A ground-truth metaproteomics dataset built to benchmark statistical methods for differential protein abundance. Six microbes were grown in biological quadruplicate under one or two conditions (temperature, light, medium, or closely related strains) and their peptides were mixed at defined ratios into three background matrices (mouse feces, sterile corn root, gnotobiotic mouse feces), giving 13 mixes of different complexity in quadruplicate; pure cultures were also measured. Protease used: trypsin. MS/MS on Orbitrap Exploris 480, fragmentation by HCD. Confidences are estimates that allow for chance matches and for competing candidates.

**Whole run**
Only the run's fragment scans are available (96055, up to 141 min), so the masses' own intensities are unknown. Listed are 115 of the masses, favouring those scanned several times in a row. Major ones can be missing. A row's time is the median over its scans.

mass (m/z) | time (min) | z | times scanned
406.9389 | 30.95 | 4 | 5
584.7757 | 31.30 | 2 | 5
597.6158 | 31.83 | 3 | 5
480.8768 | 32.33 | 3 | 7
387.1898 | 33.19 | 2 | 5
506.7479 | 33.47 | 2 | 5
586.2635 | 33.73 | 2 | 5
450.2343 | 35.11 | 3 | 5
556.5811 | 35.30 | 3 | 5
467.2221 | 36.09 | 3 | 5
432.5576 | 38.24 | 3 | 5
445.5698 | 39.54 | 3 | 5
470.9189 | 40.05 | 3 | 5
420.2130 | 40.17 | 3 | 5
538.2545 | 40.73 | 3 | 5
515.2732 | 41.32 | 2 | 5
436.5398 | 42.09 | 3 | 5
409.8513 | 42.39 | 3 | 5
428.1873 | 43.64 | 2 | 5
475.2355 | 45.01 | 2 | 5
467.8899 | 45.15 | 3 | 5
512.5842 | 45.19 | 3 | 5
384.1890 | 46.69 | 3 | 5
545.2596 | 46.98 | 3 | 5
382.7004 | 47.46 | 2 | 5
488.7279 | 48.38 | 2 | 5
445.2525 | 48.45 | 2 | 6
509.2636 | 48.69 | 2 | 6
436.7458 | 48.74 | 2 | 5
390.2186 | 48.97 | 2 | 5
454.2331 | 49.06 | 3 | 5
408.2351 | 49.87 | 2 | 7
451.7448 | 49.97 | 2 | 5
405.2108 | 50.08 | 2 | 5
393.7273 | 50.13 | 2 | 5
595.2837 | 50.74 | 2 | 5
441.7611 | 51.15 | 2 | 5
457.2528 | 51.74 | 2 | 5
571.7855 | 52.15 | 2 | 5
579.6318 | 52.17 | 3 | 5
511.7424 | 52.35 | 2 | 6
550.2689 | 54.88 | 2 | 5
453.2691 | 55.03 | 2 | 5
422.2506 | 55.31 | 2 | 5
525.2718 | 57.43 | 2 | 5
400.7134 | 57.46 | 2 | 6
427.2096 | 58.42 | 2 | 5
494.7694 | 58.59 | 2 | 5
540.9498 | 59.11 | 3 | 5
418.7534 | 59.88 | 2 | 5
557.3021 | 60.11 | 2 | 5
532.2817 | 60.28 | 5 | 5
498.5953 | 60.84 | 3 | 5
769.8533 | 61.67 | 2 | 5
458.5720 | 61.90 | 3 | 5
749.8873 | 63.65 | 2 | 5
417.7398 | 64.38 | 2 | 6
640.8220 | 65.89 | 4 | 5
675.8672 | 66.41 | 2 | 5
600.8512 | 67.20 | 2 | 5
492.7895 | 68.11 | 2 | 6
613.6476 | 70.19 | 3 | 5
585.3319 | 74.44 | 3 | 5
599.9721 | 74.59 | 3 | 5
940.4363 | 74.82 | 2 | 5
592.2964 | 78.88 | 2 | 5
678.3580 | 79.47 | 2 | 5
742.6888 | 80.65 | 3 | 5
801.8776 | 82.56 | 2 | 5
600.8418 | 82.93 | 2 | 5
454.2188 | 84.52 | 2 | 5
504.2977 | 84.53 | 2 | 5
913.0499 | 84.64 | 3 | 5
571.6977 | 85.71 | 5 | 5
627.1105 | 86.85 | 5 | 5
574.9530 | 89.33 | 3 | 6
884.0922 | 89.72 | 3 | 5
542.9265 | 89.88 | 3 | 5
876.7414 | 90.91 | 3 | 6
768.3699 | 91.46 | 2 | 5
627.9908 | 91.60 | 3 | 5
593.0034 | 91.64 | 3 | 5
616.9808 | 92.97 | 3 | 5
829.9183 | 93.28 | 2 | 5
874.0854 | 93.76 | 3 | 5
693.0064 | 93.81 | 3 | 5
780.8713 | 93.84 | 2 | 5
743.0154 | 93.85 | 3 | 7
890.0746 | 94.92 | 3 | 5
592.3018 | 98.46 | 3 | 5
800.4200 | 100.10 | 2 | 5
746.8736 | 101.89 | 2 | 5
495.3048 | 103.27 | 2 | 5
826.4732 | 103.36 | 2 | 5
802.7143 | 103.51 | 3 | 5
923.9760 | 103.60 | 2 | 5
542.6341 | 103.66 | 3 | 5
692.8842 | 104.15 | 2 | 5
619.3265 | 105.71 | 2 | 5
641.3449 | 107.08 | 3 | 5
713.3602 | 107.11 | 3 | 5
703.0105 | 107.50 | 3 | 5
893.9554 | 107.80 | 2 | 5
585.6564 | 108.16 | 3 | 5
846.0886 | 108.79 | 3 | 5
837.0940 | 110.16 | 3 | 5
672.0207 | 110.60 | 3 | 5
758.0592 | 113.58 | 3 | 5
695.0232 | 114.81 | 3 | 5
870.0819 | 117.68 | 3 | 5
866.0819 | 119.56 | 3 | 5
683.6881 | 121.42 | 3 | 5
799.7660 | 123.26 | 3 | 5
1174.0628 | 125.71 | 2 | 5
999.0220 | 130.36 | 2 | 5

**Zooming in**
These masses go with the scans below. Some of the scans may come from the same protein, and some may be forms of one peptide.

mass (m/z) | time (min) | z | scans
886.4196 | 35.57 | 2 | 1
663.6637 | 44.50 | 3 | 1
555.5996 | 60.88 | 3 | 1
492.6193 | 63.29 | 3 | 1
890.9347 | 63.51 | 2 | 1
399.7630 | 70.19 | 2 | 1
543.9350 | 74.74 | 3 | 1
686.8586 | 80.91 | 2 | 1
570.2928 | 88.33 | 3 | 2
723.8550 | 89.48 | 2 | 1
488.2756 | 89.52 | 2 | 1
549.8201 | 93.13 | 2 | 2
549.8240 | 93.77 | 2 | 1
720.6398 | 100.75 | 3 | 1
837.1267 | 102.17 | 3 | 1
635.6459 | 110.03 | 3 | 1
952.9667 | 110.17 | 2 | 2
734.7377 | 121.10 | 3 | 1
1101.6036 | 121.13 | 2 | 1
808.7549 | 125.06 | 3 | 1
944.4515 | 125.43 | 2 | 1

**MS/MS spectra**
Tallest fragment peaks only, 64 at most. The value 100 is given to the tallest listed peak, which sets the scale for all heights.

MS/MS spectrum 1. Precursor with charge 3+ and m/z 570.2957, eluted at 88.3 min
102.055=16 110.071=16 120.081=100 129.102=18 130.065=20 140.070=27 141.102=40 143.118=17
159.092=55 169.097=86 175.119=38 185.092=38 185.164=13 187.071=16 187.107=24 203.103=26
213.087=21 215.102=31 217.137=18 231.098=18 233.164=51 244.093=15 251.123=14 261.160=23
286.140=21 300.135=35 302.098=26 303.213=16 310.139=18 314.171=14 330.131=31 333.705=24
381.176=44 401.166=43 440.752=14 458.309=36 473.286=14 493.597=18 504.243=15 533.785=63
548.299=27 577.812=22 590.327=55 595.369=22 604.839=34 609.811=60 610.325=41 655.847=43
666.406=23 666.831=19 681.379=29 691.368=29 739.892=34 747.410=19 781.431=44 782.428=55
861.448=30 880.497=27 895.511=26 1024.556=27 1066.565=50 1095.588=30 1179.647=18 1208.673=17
Peak annotations: {"y1 +R": 175.119, "y4 +GLI": 458.309, "y5 +H": 595.369, "y6 +A": 666.406, "y6++": 333.705, "y7 +D": 781.431, "y8 +V": 880.497, "y8++": 440.752, "y10 +GE": 1066.565, "y10++": 533.785, "y11 +L": 1179.647, "y11++": 590.327, "y12++ +M": 655.847, "y13++ +A": 691.368, "y14++ +P": 739.892, "y14+++": 493.597, "b2 +ET": 231.098, "b2-H2O": 213.087, "b3-H2O": 310.139, "b4-H2O": 381.176, "a1": 102.055, "a2": 203.103, "internal GEV": 286.140, "internal PAM": 300.135, "immonium H": 110.071}
Top hit: ETPAMLGEVDAHGLIR (high, 99%)
From: DNA mismatch repair protein MutL (mutL, Q1MKU7, Rhizobium johnstonii)
Probable second peptide in the scan: VDDAVLAELTAHQAVR (3+), giving b2 215.102, b3 330.131, b4 401.166, y4 473.286, y6 681.379, y7 782.428, y8 895.511, y9 1024.556, y10 1095.588, y11 1208.673

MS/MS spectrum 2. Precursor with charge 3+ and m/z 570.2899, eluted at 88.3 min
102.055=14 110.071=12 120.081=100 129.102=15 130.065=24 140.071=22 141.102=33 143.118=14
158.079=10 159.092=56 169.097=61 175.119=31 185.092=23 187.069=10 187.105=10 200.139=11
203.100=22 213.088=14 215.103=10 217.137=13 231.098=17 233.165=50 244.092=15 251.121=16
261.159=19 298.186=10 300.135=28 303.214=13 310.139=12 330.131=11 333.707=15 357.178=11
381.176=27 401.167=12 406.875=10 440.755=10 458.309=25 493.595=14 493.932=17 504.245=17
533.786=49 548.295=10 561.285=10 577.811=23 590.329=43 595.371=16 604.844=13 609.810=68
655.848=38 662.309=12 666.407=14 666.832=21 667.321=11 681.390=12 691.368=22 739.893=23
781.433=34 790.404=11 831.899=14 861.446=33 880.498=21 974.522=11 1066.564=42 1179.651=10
Same precursor as scan 1 and at about the same time. The peaks in common include scan 1's y10, y10++, y11, y11++, y12++, y13++, y14++ and y14+++.
Peak annotations: {"y1 +R": 175.119, "y4 +GLI": 458.309, "y5 +H": 595.371, "y5++": 298.186, "y6 +A": 666.407, "y6++": 333.707, "y7 +D": 781.433, "y8 +V": 880.498, "y8++": 440.755, "y10 +GE": 1066.564, "y10++": 533.786, "y11 +L": 1179.651, "y11++": 590.329, "y12++ +M": 655.848, "y13++ +A": 691.368, "y14++ +P": 739.893, "y14+++": 493.595, "b2 +ET": 231.098, "b2-H2O": 213.088, "b3-H2O": 310.139, "b4-H2O": 381.176, "a1": 102.055, "a2": 203.100, "internal PAM": 300.135, "internal GEVD": 401.167, "immonium H": 110.071, "y14+++ 13C": 493.932}
Top hit: ETPAMLGEVDAHGLIR (fairly high, 90%)
From: DNA mismatch repair protein MutL (mutL, Q1MKU7, Rhizobium johnstonii)
Probable second peptide in the scan: FLENLGSWNPM[+15.9949]LAKDDEKR (4+), giving b2 261.159, y2 303.214, b4 504.245, y5 662.309, y6 790.404, y7 861.446, y8 974.522

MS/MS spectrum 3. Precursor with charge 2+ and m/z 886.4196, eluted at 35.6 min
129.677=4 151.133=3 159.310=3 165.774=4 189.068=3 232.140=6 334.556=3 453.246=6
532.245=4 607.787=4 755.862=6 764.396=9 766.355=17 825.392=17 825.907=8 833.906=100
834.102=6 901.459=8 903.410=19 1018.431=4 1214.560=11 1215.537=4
Peak annotations: no ion series assigned
Top hit: unassigned

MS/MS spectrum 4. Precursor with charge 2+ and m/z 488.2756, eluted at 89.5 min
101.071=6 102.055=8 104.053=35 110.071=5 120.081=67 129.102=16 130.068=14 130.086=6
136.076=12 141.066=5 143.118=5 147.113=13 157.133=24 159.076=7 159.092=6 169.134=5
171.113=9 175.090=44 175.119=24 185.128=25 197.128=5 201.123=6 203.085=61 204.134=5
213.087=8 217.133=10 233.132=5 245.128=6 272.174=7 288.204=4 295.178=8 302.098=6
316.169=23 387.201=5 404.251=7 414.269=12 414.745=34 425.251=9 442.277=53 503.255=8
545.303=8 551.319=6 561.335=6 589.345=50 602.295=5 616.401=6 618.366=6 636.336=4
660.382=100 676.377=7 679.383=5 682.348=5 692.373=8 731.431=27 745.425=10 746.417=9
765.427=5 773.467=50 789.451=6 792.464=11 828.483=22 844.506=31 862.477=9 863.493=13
Peak annotations: {"y1 +R": 175.119, "y4 +PAV": 442.277, "y5 +F": 589.345, "y5++": 295.178, "y6 +A": 660.382, "y7 +I": 773.467, "y8 +A": 844.506, "b2 +MA": 203.085, "b3 +I": 316.169, "b4 +A": 387.201, "y4-NH3": 425.251, "a2": 175.090, "internal AV-CO": 143.118, "internal AI-CO": 157.133, "internal AV": 171.113, "internal AI": 185.128, "internal FP-CO": 217.133, "internal FP": 245.128, "immonium M": 104.053, "immonium F": 120.081}
Top hit: MAIAFPAVR (high, 99%)
From: DNA mismatch repair protein MutL (mutL, Q1MKU7, Rhizobium johnstonii)

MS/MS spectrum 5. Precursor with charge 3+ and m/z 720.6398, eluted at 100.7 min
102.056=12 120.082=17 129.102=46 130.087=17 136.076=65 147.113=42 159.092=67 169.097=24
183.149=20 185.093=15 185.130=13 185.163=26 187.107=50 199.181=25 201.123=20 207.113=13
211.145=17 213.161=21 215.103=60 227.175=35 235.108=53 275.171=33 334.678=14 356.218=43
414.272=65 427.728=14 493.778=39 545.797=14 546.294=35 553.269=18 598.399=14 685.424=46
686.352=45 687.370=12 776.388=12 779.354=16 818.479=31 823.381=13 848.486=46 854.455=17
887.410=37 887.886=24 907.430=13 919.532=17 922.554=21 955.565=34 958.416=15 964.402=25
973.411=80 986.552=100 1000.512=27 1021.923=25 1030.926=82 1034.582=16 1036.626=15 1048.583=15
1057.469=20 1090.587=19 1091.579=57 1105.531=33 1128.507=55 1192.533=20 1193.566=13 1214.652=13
Peak annotations: no ion series assigned
Top hit: not identified
A peptide near this m/z would explain some peaks: VGAQHSQDYAAWYSAIPGLK (3+), giving y1 147.113, y4 414.272, y7 685.424, y8 848.486, b10 1057.469, b11 1128.507

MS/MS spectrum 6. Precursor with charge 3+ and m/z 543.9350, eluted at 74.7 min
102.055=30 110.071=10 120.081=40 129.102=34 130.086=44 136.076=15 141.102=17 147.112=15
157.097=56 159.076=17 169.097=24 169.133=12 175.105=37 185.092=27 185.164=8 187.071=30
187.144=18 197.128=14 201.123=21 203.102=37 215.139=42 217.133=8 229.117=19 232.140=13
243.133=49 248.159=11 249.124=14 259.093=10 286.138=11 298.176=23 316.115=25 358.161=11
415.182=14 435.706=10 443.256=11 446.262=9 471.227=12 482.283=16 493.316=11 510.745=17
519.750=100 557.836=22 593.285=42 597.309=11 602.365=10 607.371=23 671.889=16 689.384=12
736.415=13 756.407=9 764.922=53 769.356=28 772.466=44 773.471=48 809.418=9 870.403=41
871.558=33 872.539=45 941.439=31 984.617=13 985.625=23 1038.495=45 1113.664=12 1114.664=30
Peak annotations: {"y2 +GR": 232.140, "y4 +HL": 482.283, "y5 +D": 597.309, "y7 +GD": 769.356, "y8 +T": 870.403, "y8++": 435.706, "y9 +A": 941.439, "y9++": 471.227, "y10 +P": 1038.495, "y10++": 519.750, "y11++ +F": 593.285, "b2 +TT": 203.102, "y10-H2O++": 510.745, "b2-H2O": 185.092, "b3-H2O": 298.176, "a2": 175.105, "immonium E": 102.055, "immonium H": 110.071, "immonium F": 120.081}
Top hit: TTLEFPATGDDHLGR (high, 99%)
From: DNA mismatch repair protein MutL (mutL, Q1MKU7, Rhizobium johnstonii)
Probable second peptide in the scan: VGEEVEIVGIRPTTK (3+), giving y1 147.112, b2 157.097, y2 248.159, b3 286.138, b4 415.182, y4 446.262, y7 772.466, y9 984.617, y10 1113.664

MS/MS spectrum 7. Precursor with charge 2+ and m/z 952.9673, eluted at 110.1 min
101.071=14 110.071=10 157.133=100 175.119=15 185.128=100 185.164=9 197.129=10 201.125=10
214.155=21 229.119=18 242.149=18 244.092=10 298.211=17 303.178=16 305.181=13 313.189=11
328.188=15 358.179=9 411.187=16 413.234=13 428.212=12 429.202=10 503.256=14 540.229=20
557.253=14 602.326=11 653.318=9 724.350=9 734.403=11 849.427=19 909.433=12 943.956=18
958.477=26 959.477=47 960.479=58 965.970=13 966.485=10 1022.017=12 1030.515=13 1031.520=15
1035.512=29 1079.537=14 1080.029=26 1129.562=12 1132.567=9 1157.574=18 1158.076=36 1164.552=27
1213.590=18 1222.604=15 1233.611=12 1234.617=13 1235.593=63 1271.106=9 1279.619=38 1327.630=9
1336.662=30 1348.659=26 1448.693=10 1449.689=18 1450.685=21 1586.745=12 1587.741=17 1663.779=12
Peak annotations: {"y3 +SAK": 305.181, "y8": 734.403, "y9 +D": 849.427, "y10 +W": 1035.512, "y11 +E": 1164.552, "y12 +A": 1235.593, "y13 +I": 1348.659, "y16 +ADE": 1663.779, "b2 +QL": 242.149, "b3 +A": 313.189, "b4 +D": 428.212, "b5 +E": 557.253, "y2-NH3": 201.125, "b4-NH3": 411.187, "b5-NH3": 540.229, "b6-NH3": 653.318, "b7-NH3": 724.350, "a1": 101.071, "a2": 214.155, "precursor-H2O++": 943.956}
Top hit: QLADEIAEWDTASGLSAK (high, 99%)
From: DNA mismatch repair protein MutL (mutL, Q1MKU7, Rhizobium johnstonii)

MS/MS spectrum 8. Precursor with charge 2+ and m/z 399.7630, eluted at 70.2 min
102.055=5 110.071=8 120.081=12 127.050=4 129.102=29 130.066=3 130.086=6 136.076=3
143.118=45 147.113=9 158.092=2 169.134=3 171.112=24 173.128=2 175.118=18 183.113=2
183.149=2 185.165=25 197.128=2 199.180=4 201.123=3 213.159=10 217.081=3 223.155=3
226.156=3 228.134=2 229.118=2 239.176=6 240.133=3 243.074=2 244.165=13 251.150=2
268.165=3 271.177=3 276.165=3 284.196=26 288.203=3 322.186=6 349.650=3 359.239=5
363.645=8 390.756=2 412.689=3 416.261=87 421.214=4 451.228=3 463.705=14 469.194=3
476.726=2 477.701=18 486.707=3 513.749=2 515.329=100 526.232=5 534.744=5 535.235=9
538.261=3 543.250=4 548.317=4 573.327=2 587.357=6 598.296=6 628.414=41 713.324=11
Peak annotations: {"y1 +R": 175.118, "y2 +I": 288.203, "y3 +A": 359.239, "y4 +G": 416.261, "y5 +V": 515.329, "y6 +I": 628.414, "b2 +GL": 171.112, "b3 +I": 284.196, "y1-NH3": 158.092, "y2-NH3": 271.177, "a2": 143.118, "precursor-H2O++": 390.756, "internal IV-CO": 185.165, "internal IV": 213.159, "internal VGA": 228.134}
Top hit: GLIVGAIR (fairly high, 95%)
From: DNA mismatch repair protein MutL (mutL, Q1MKU7, Rhizobium johnstonii)

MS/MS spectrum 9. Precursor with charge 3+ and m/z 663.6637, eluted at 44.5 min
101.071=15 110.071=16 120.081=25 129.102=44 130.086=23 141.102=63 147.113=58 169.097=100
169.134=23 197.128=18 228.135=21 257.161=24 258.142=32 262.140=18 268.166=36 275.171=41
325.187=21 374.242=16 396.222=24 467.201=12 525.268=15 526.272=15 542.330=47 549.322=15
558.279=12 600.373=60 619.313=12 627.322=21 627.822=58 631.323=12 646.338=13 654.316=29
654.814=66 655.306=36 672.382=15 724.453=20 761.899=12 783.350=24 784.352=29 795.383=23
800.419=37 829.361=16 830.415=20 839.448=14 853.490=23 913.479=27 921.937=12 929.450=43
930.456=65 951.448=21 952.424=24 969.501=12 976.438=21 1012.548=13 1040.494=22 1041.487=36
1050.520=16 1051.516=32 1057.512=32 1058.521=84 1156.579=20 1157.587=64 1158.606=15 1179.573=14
Peak annotations: {"y1 +K": 147.113, "y2 +D": 262.140, "y8": 913.479, "y9 +V": 1012.548, "b5": 467.201, "b8 +QYA": 829.361, "b9 +F": 976.438, "y1-H2O": 129.102, "y1-NH3": 130.086, "immonium Q": 101.071, "immonium H": 110.071, "immonium F": 120.081}
Top hit: GNSAHQYAFVNGRPVQDK isolated at M+1 (fairly high, 85%) / anything else (very low, 15%)
From: DNA mismatch repair protein MutL (mutL, Q1MKU7, Rhizobium johnstonii)

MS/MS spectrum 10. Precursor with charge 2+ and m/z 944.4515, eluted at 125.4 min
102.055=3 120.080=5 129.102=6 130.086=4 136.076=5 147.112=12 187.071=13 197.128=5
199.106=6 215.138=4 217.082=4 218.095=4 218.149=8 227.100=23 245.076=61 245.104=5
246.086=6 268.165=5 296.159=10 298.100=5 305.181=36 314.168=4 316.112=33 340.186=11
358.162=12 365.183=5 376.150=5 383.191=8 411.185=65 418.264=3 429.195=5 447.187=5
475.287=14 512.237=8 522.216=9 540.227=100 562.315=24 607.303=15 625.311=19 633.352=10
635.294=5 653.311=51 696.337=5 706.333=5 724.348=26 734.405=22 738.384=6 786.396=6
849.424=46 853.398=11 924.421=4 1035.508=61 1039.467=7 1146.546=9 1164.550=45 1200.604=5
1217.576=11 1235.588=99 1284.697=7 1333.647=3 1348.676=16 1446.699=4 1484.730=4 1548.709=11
Relative to scan 7, the neutral mass is about 17.03 Da lighter. The peaks in common include that scan's y3, y8, y9, y10, y11, y12 and y13. Shifted by that mass: that scan's b3 to 296.159, b4 to 411.185, b5 to 540.227.
Peak annotations: {"y1 +K": 147.112, "y2 +A": 218.149, "y3 +S": 305.181, "y4 +L": 418.264, "y5 +G": 475.287, "y6 +S": 562.315, "y7 +A": 633.352, "y8 +T": 734.405, "y9 +D": 849.424, "y10 +W": 1035.508, "y11 +E": 1164.550, "y12 +A": 1235.588, "y13 +I": 1348.676, "b3 +[-17.0265]-QLA": 296.159, "b4 +D": 411.185, "b5 +E": 540.227, "b6 +I": 653.311, "b7 +A": 724.348, "b8 +E": 853.398, "b9 +W": 1039.467, "y1-H2O": 129.102, "y1-NH3": 130.086, "y11-H2O": 1146.546, "y12-H2O": 1217.576, "b5-H2O": 522.216, "b6-H2O": 635.294, "b7-H2O": 706.333, "a2": 197.128, "a3": 268.165, "a4": 383.191, "a5": 512.237, "internal AD": 187.071, "internal DT": 217.082, "internal DE": 245.076, "internal ADE-H2O": 298.100, "internal EIA": 314.168, "internal ADE": 316.112, "internal DEI": 358.162, "internal LADE": 429.195, "immonium E": 102.055}
Top hit: [-17.0265]-QLADEIAEWDTASGLSAK (high, 99%)
From: DNA mismatch repair protein MutL (mutL, Q1MKU7, Rhizobium johnstonii)

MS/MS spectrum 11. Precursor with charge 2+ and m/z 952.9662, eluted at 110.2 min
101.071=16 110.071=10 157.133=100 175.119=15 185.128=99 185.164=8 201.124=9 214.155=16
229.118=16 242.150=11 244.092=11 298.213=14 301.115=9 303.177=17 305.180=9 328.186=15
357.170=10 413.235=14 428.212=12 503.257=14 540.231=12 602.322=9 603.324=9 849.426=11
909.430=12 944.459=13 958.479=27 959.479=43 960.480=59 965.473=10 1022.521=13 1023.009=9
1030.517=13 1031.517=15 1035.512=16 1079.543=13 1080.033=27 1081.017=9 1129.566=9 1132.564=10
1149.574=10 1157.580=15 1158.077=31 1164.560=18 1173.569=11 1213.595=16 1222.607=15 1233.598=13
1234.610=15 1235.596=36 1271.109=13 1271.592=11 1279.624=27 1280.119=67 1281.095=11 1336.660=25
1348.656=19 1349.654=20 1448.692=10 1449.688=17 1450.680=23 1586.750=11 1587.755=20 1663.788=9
The same precursor as scan 7 and at about the same time. Recurring here: scan 7's b4, y3, y9, y10, y11, y12, y13 and y16.
Peak annotations: {"y3 +SAK": 305.180, "y9": 849.426, "y10 +W": 1035.512, "y11 +E": 1164.560, "y12 +A": 1235.596, "y13 +I": 1348.656, "y16 +ADE": 1663.788, "b2 +QL": 242.150, "b4 +AD": 428.212, "y2-NH3": 201.124, "b5-NH3": 540.231, "a1": 101.071, "a2": 214.155, "precursor-NH3++": 944.459, "y13 13C": 1349.654}
Top hit: QLADEIAEWDTASGLSAK (fairly high, 90%)
From: DNA mismatch repair protein MutL (mutL, Q1MKU7, Rhizobium johnstonii)

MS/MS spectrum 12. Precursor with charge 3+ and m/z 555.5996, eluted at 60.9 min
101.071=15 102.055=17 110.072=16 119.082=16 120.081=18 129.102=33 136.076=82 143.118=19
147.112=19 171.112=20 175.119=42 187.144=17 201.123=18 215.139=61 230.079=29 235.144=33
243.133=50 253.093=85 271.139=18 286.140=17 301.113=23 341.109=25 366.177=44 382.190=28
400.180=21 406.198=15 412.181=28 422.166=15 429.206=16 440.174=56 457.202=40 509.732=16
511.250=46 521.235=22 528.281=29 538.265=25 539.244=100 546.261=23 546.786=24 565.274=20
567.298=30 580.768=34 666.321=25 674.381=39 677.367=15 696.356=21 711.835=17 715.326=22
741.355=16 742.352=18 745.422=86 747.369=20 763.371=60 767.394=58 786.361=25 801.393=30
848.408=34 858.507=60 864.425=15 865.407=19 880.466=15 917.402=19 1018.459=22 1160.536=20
Peak annotations: {"y1 +R": 175.119, "y6": 715.326, "y7 +A": 786.361, "y8 +M": 917.402, "y9 +T": 1018.459, "y9++": 509.732, "y11 +AA": 1160.536, "y11++": 580.768, "y13++ +YV": 711.835, "b2 +LE": 243.133, "b3 +Y": 406.198, "y5-NH3": 538.265, "a2": 215.139, "immonium E": 102.055, "immonium H": 110.072, "immonium Y": 136.076}
Top hit: LEYVAATMAC[+57.0215]HGSVR (high, 99%)
From: DNA mismatch repair protein MutL (mutL, Q1MKU7, Rhizobium johnstonii)

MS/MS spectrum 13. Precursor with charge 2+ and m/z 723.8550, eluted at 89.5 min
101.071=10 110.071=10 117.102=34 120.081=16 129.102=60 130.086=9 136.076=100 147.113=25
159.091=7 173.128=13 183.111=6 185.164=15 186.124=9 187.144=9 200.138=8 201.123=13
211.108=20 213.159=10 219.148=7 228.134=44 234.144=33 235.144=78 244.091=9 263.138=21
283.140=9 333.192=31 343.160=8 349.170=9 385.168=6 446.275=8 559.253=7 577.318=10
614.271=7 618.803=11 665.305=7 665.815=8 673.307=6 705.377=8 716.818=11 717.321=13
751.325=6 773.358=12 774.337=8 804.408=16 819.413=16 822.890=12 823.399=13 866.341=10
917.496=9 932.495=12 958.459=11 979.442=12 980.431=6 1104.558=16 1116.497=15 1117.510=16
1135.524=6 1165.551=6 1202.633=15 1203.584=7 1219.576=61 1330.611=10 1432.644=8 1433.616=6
Peak annotations: {"y1 +K": 147.113, "y2 +W": 333.192, "y3 +I": 446.275, "y4 +M": 577.318, "y5 +Q": 705.377, "y6 +N": 819.413, "y7 +L": 932.495, "y9 +GD": 1104.558, "y10 +D": 1219.576, "b2 +VQ": 228.134, "b3 +D": 343.160, "y1-H2O": 129.102, "y1-NH3": 130.086, "y11-NH3": 1330.611, "y11-H2O++": 665.305, "y11-NH3++": 665.815, "b2-NH3": 211.108, "a2": 200.138, "immonium Q": 101.071, "immonium W": 159.091}
Top hit: VQDGDLNQMIWK (high, 99%)
From: FAA hydrolase family protein (E0H31_00470, A0A8G2J3H4, Rhizobium leguminosarum)
Probable second peptide in the scan: YVDGKPSEATSIVLSTQHLDESWDSK (4+), giving y2 234.144, b2 263.138, y3 349.170, y6 751.325, y8 979.442, y9 1116.497, b11 1135.524

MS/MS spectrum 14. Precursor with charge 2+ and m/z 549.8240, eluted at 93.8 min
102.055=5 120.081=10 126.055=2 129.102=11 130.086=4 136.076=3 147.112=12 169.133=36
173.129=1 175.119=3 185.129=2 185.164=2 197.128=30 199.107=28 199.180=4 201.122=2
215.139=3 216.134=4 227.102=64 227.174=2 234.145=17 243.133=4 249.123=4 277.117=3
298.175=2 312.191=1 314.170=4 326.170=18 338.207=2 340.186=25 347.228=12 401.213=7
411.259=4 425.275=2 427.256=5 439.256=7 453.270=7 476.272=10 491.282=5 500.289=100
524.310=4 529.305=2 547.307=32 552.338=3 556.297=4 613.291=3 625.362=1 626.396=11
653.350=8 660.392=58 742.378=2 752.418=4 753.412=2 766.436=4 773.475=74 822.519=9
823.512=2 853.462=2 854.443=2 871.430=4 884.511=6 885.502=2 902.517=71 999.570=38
Peak annotations: {"y1 +K": 147.112, "y2 +S": 234.145, "y3 +L": 347.228, "y4 +E": 476.272, "y5 +A": 547.307, "y6 +I": 660.392, "y7 +I": 773.475, "y8 +E": 902.517, "y9 +P": 999.570, "y9++": 500.289, "b2 +VP": 197.128, "b3 +E": 326.170, "b4 +I": 439.256, "b5 +I": 552.338, "b7 +AE": 752.418, "y1-H2O": 129.102, "y1-NH3": 130.086, "y2-H2O": 216.134, "y8-H2O": 884.511, "y9-H2O++": 491.282, "a2": 169.133, "a3": 298.175, "a4": 411.259, "internal LS-CO": 173.129, "internal IA": 185.129, "internal PE-CO": 199.107, "internal II-CO": 199.180, "internal LS": 201.122, "internal EI-CO": 215.139, "internal PE": 227.102, "internal II": 227.174, "internal EI": 243.133, "internal IAE": 314.170, "internal PEI": 340.186, "internal EIIA": 427.256, "internal PEII": 453.270, "internal PEIIA": 524.310, "internal PEIIAE": 653.350, "immonium E": 102.055}
Top hit: VPEIIAELSK (high, 99%)
From: FAA hydrolase family protein (E0H31_00470, A0A8G2J3H4, Rhizobium leguminosarum)

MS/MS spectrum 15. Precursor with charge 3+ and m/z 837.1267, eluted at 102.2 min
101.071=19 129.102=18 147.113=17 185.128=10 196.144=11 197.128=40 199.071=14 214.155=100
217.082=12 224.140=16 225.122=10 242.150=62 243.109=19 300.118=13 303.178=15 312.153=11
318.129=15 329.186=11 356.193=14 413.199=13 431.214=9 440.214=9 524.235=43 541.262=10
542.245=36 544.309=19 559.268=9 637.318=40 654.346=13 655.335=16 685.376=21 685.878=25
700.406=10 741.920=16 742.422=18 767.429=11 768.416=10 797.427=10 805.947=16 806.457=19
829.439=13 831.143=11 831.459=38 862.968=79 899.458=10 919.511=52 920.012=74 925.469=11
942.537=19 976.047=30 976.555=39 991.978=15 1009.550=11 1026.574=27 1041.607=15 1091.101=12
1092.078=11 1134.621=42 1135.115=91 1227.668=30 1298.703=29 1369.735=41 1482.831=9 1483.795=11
Peak annotations: {"y1 +K": 147.113, "y6": 544.309, "y7 +R": 700.406, "y9 +IE": 942.537, "y10 +V": 1041.607, "y12 +GE": 1227.668, "y13 +A": 1298.703, "y14 +A": 1369.735, "y14++": 685.376, "y15 +I": 1482.831, "y15++": 741.920, "y16++ +Q": 805.947, "y17++ +N": 862.968, "y18++ +I": 919.511, "y19++ +L": 976.047, "y20++ +T": 1026.574, "y21++ +E": 1091.101, "y22++ +S": 1134.621, "b2 +QL": 242.150, "b3 +S": 329.186, "b5 +ET": 559.268, "y1-H2O": 129.102, "y16-NH3++": 797.427, "b2-H2O": 224.140, "b2-NH3": 225.122, "b3-NH3": 312.153, "b4-H2O": 440.214, "b5-H2O": 541.262, "b5-NH3": 542.245, "b6-H2O": 654.346, "b6-NH3": 655.335, "b7-H2O": 767.429, "b7-NH3": 768.416, "a1": 101.071, "a2": 214.155, "precursor-NH3+++": 831.459, "internal IA": 185.128, "internal SE-H2O": 199.071, "internal SE": 217.082, "internal NQ": 243.109, "internal SET-H2O": 300.118, "internal SET": 318.129, "internal INQ": 356.193, "internal LSET": 431.214, "y14++ 13C": 685.878, "y15++ 13C": 742.422, "y18++ 13C": 920.012, "y19++ 13C": 976.555, "y22++ 13C": 1135.115}
Top hit: QLSETLINQIAAGEVIERPASAAK (high, 99%)
From: DNA mismatch repair protein MutL (mutL, Q1MKU7, Rhizobium johnstonii)

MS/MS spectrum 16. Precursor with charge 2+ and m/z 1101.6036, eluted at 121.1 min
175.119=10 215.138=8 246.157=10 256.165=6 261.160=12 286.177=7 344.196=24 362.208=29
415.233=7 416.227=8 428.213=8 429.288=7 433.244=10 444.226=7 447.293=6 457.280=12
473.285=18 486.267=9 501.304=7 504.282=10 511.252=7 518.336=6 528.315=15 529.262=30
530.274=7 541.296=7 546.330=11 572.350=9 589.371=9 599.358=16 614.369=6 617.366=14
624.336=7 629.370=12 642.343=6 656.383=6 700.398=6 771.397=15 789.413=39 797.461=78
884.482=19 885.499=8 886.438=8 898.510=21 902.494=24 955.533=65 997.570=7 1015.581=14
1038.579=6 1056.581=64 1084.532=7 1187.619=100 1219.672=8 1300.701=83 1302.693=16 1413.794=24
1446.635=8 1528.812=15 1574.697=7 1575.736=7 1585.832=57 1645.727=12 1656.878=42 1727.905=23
Peak annotations: {"y1 +R": 175.119, "y2 +A": 246.157, "y5 +GAV": 473.285, "y6 +V": 572.350, "y7 +G": 629.370, "y9 +PA": 797.461, "y10 +T": 898.510, "y11 +G": 955.533, "y12 +T": 1056.581, "y13 +M": 1187.619, "y14 +I": 1300.701, "y15 +I": 1413.794, "y16 +D": 1528.812, "y17 +G": 1585.832, "y18 +A": 1656.878, "y19 +A": 1727.905, "b2 +LF": 261.160, "b3 +T": 362.208, "b5 +LA": 546.330, "b6 +A": 617.366, "b8 +GD": 789.413, "b9 +I": 902.494, "b10 +I": 1015.581, "y12-H2O": 1038.579, "y14-NH3++": 642.343, "b3-H2O": 344.196, "b4-H2O": 457.280, "b5-H2O": 528.315, "b6-H2O": 599.358, "b7-H2O": 656.383, "b8-H2O": 771.397, "b9-H2O": 884.482, "b10-H2O": 997.570, "a5": 518.336, "a6": 589.371, "internal TL": 215.138, "internal LAA": 256.165, "internal TLA": 286.177, "internal FTLA": 433.244}
Top hit: LFTLAAGDIIMTGTPAGVGAVAR (high, 99%)
From: FAA hydrolase family protein (E0H31_00470, A0A8G2J3H4, Rhizobium leguminosarum)
Probable second peptide in the scan: TVGWIAQWNEMIEDPEQR (2+), giving b4 444.226, y11 1446.635, y12 1574.697, y13 1645.727

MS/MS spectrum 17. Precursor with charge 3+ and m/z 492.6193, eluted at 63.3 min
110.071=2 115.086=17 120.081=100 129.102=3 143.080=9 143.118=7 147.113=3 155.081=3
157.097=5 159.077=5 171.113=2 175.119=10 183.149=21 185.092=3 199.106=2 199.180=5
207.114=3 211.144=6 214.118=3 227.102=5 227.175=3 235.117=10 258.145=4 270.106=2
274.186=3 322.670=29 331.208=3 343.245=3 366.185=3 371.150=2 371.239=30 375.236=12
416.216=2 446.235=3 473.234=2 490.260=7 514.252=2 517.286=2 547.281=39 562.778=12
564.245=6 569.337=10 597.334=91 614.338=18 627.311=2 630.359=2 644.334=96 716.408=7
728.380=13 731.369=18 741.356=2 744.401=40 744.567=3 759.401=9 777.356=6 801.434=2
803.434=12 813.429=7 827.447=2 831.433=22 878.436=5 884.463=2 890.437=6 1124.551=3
Peak annotations: no ion series assigned
Top hit: unidentified
A peptide near this m/z would explain some peaks: RTLPEFSPGDTVR (3+), giving y1 175.119, y2 274.186, b3 371.239, y3 375.236, y4 490.260, y5 547.281, b5 597.334, y6 644.334, y7 731.369, b6 744.401, b7 831.433, y8 878.436

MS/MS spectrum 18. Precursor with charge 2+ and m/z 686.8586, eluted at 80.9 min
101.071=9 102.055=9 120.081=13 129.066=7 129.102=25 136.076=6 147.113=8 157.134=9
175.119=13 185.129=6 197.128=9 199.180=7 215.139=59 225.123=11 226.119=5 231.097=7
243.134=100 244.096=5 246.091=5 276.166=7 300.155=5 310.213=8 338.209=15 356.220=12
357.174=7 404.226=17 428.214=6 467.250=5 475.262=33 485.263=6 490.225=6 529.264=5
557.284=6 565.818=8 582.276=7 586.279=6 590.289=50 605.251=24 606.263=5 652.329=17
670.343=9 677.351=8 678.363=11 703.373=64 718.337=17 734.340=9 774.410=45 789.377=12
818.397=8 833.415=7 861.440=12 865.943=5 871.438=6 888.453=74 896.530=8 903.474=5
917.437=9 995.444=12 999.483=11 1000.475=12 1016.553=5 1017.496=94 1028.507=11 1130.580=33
Peak annotations: {"y1 +R": 175.119, "y2 +T": 276.166, "y4 +GA": 404.226, "y5 +A": 475.262, "y6 +D": 590.289, "y7 +L": 703.373, "y8 +A": 774.410, "y9 +N": 888.453, "y10 +E": 1017.496, "y11 +I": 1130.580, "b2 +EL": 243.134, "b3 +I": 356.220, "b4 +E": 485.263, "b6 +NA": 670.343, "y10-H2O": 999.483, "y10-NH3": 1000.475, "y11-NH3++": 557.284, "b2-H2O": 225.123, "b3-H2O": 338.209, "b4-H2O": 467.250, "b5-NH3": 582.276, "b6-H2O": 652.329, "a1": 102.055, "a2": 215.139, "internal AG-CO": 101.071, "internal AG": 129.066, "internal AL-CO": 157.134, "internal AL": 185.129, "internal ALD": 300.155, "internal IEN": 357.174, "internal IENA": 428.214}
Top hit: ELIENALDAGATR (high, 99%)
From: DNA mismatch repair protein MutL (mutL, Q1MKU7, Rhizobium johnstonii)
Probable second peptide in the scan: NDKFTAGVQALGVKEDGVGAAIDDNNK (4+), giving y1 147.113, y4 490.225, y5 605.251, y6 718.337, y7 789.377, b8 833.415, y9 917.437

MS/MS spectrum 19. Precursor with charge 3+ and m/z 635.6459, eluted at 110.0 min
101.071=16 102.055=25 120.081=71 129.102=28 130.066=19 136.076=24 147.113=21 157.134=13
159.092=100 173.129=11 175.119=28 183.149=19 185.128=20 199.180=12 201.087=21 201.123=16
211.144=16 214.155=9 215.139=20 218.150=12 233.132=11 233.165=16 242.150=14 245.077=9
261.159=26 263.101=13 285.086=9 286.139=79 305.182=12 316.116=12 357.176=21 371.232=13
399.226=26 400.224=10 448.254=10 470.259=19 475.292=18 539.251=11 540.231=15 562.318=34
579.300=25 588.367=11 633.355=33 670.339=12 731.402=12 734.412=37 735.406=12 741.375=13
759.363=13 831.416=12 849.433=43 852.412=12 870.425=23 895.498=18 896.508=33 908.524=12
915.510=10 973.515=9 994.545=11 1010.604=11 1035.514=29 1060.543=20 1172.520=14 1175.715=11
Same neutral mass as scan 11, at another charge and at about the same time. Recurring here: scan 11's b2, y3, y9 and y10.
Peak annotations: {"y1 +K": 147.113, "y2 +A": 218.150, "y3 +S": 305.182, "y5 +GL": 475.292, "y6 +S": 562.318, "y7 +A": 633.355, "y8 +T": 734.412, "y9 +D": 849.433, "y10 +W": 1035.514, "b2 +QL": 242.150, "b6": 670.339, "b7 +A": 741.375, "b8 +E": 870.425, "y1-H2O": 129.102, "y2-NH3": 201.123, "y9-H2O": 831.416, "b5-H2O": 539.251, "b5-NH3": 540.231, "b8-H2O": 852.412, "a1": 101.071, "a2": 214.155, "internal ADE": 316.116, "immonium E": 102.055, "immonium W": 159.092}
Top hit: QLADEIAEWDTASGLSAK (high, 99%)
From: DNA mismatch repair protein MutL (mutL, Q1MKU7, Rhizobium johnstonii)

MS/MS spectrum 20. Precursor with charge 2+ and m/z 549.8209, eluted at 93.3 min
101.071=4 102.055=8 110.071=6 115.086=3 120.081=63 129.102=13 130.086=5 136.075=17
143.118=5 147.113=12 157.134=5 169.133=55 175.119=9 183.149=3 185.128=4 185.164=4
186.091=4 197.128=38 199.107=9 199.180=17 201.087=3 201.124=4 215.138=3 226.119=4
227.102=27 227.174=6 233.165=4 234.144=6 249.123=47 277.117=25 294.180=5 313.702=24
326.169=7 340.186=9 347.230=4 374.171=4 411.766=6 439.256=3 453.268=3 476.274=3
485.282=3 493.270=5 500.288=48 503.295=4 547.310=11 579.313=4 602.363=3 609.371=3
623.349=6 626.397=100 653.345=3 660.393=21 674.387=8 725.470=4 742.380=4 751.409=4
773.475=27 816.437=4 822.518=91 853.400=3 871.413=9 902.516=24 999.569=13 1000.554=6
Same precursor as scan 14 and at about the same time. Shared peaks include scan 14's y3, y4, y5, y6, y7, y8, y9 and y9++.
Peak annotations: {"y1 +K": 147.113, "y2 +S": 234.144, "y3 +L": 347.230, "y4 +E": 476.274, "y5 +A": 547.310, "y6 +I": 660.393, "y7 +I": 773.475, "y8 +E": 902.516, "y9 +P": 999.569, "y9++": 500.288, "b2 +VP": 197.128, "b3 +E": 326.169, "b4 +I": 439.256, "y1-H2O": 129.102, "y1-NH3": 130.086, "a2": 169.133, "internal PEI": 340.186, "internal PEII": 453.268, "internal PEIIAE": 653.345, "immonium E": 102.055}
Top hit: VPEIIAELSK (high, 99%)
From: FAA hydrolase family protein (E0H31_00470, A0A8G2J3H4, Rhizobium leguminosarum)
Probable second peptide in the scan: FEPVPQLLR (2+), giving y1 175.119, b2 277.117, b3 374.171, y5 626.397, y6 725.470, y7 822.518

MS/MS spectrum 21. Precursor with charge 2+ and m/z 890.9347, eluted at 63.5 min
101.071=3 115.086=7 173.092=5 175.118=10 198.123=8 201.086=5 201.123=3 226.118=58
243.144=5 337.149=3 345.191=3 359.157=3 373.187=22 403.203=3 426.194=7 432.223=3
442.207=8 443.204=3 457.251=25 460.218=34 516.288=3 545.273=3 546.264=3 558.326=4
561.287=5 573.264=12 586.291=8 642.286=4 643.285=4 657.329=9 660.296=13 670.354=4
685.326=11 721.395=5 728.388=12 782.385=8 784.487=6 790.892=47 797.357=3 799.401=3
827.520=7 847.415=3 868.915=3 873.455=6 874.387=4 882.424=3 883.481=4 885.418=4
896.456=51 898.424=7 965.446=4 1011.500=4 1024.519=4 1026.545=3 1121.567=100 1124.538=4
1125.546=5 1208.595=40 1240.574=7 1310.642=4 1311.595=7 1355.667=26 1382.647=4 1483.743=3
Peak annotations: {"y1 +R": 175.118, "y4 +PNA": 457.251, "y5 +E": 586.291, "y6 +A": 657.329, "y8 +AA": 799.401, "y9 +P": 896.456, "y10 +Q": 1024.519, "y11 +P": 1121.567, "y11++": 561.287, "y12 +S": 1208.595, "y13 +F": 1355.667, "y14 +Q": 1483.743, "y15++ +P": 790.892, "b2 +AE": 201.086, "b4 +PQ": 426.194, "b5 +F": 573.264, "b6 +S": 660.296, "b8 +PQ": 885.418, "b11 +PAA": 1124.538, "y8-NH3": 782.385, "b6-H2O": 642.286, "b9-NH3": 965.446, "a2": 173.092, "a5": 545.273, "precursor-NH3++": 882.424, "internal PQ-CO": 198.123, "internal PQ": 226.118, "internal PQF": 373.187, "internal PQFS": 460.218, "internal PQFSPQ": 685.326, "immonium Q": 101.071}
Top hit: AEPQFSPQPAAAEPNAR (high, 99%)
From: DNA mismatch repair protein MutL (mutL, Q1MKU7, Rhizobium johnstonii)

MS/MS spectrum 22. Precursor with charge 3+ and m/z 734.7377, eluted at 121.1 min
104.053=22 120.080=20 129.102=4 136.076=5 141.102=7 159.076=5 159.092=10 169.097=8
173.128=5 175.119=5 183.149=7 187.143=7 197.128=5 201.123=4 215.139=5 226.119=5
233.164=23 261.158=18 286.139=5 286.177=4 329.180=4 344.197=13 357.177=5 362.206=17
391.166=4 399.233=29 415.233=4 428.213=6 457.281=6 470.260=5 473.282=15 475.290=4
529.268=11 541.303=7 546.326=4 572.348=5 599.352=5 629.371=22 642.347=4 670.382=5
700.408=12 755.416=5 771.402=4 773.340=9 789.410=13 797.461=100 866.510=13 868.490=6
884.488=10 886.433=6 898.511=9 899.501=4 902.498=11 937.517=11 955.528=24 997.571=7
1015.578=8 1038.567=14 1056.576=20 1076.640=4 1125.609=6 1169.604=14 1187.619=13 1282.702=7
Same neutral mass as scan 16, in a different charge state and at about the same time. The peaks in common include that scan's y5, y6, y7, y9, y10, y11, y12 and y13.
Peak annotations: {"y1 +R": 175.119, "y5": 473.282, "y6 +V": 572.348, "y7 +G": 629.371, "y8 +A": 700.408, "y9 +P": 797.461, "y9++": 399.233, "y10 +T": 898.511, "y11 +G": 955.528, "y12 +T": 1056.576, "y13 +M": 1187.619, "b2 +LF": 261.158, "b3 +T": 362.206, "b4 +L": 475.290, "b5 +A": 546.326, "b8 +AGD": 789.410, "b9 +I": 902.498, "b10 +I": 1015.578, "y11-H2O": 937.517, "y12-H2O": 1038.567, "y13-H2O": 1169.604, "y14-H2O": 1282.702, "y14-NH3++": 642.347, "b3-H2O": 344.197, "b4-H2O": 457.281, "b6-H2O": 599.352, "b8-H2O": 771.402, "b9-H2O": 884.488, "b10-H2O": 997.571, "a2": 233.164, "internal PA-CO": 141.102, "internal TG": 159.076, "internal PA": 169.097, "internal TL-CO": 187.143, "internal TL-H2O": 197.128, "internal TL": 215.139, "internal PAG": 226.119, "internal GDI": 286.139, "internal TLA": 286.177, "internal AGDI": 357.177, "internal MTGT": 391.166, "immonium M": 104.053, "immonium F": 120.080}
Top hit: LFTLAAGDIIMTGTPAGVGAVAR (high, 99%)
From: FAA hydrolase family protein (E0H31_00470, A0A8G2J3H4, Rhizobium leguminosarum)

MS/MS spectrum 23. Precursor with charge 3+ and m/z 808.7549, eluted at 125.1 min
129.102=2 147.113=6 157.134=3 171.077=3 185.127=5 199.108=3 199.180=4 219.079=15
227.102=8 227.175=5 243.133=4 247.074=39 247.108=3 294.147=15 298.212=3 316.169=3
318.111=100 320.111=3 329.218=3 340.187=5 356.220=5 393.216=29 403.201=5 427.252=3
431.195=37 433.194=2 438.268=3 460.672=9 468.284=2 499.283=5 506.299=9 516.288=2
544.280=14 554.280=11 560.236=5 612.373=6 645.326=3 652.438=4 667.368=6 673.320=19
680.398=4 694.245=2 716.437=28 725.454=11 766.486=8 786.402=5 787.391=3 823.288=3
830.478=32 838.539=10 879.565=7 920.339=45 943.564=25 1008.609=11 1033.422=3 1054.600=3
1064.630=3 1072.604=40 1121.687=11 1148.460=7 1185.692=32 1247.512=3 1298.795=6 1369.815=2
Peak annotations: {"y5": 694.245, "y6 +E": 823.288, "y7 +P": 920.339, "y7++": 460.672, "y8 +I": 1033.422, "y9 +D": 1148.460, "y10 +V": 1247.512, "b2 +LA": 185.127, "b5 +SQV": 499.283, "b6 +L": 612.373, "b7 +L": 725.454, "b8 +I": 838.539, "b10 +PE": 1064.630, "a2": 157.134}
Top hit: LASQVLLIPEIVDIPEEDC[+57.0215]DR (fairly high, 90%)
From: DNA mismatch repair protein MutL (mutL, Q1MKU7, Rhizobium johnstonii)
Probable second peptide in the scan: DMALLEINPLIVM[+15.9949]K (2+), giving y1 147.113, b2 247.074, y2 294.147, b3 318.111, y3 393.216, b4 431.195, y4 506.299, b5 544.280, b6 673.320, y6 716.437, b7 786.402, y7 830.478, y8 943.564, y9 1072.604, y10 1185.692, y12 1369.815

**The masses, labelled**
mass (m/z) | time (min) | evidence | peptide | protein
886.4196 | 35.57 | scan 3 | unknown | -
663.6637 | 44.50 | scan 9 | GNSAHQYAFVNGRPVQDK isolated at M+1 | mutL
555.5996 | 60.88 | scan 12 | LEYVAATMAC[+57.0215]HGSVR | mutL
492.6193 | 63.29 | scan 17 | unknown | -
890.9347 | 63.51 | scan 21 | AEPQFSPQPAAAEPNAR | mutL
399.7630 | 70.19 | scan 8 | GLIVGAIR | mutL
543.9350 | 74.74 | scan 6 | TTLEFPATGDDHLGR | mutL
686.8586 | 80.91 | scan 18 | ELIENALDAGATR | mutL
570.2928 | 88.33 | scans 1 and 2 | ETPAMLGEVDAHGLIR | mutL
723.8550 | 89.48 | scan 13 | VQDGDLNQMIWK | FAA hydrolase family protein (A0A8G2J3H4)
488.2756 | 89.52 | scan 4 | MAIAFPAVR | mutL
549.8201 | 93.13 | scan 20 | VPEIIAELSK | FAA hydrolase family protein (A0A8G2J3H4)
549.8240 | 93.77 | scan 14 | VPEIIAELSK | FAA hydrolase family protein (A0A8G2J3H4)
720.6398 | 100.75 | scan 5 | unknown | -
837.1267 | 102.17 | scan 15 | QLSETLINQIAAGEVIERPASAAK | mutL
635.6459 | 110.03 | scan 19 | QLADEIAEWDTASGLSAK | mutL
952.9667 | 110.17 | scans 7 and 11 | QLADEIAEWDTASGLSAK | mutL
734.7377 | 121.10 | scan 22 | LFTLAAGDIIMTGTPAGVGAVAR | FAA hydrolase family protein (A0A8G2J3H4)
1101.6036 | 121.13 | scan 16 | LFTLAAGDIIMTGTPAGVGAVAR | FAA hydrolase family protein (A0A8G2J3H4)
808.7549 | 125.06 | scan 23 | LASQVLLIPEIVDIPEEDC[+57.0215]DR | mutL
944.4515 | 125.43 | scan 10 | [-17.0265]-QLADEIAEWDTASGLSAK | mutL

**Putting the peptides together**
- Scans 1, 2, 4, 6, 7, 8, 9, 10, 11, 12, 15, 18, 19, 21 and 23: 11 peptides of DNA mismatch repair protein MutL (mutL, Q1MKU7, Rhizobium johnstonii). These scans cover residues 5-41, 175-183, 192-206, 243-260, 314-321, 392-408, 457-477 and 504-552 of its 600 residues.
- Scans 13, 14, 16, 20 and 22: 3 peptides of FAA hydrolase family protein (E0H31_00470, A0A8G2J3H4, Rhizobium leguminosarum). These scans cover residues 168-212 of its 231 residues.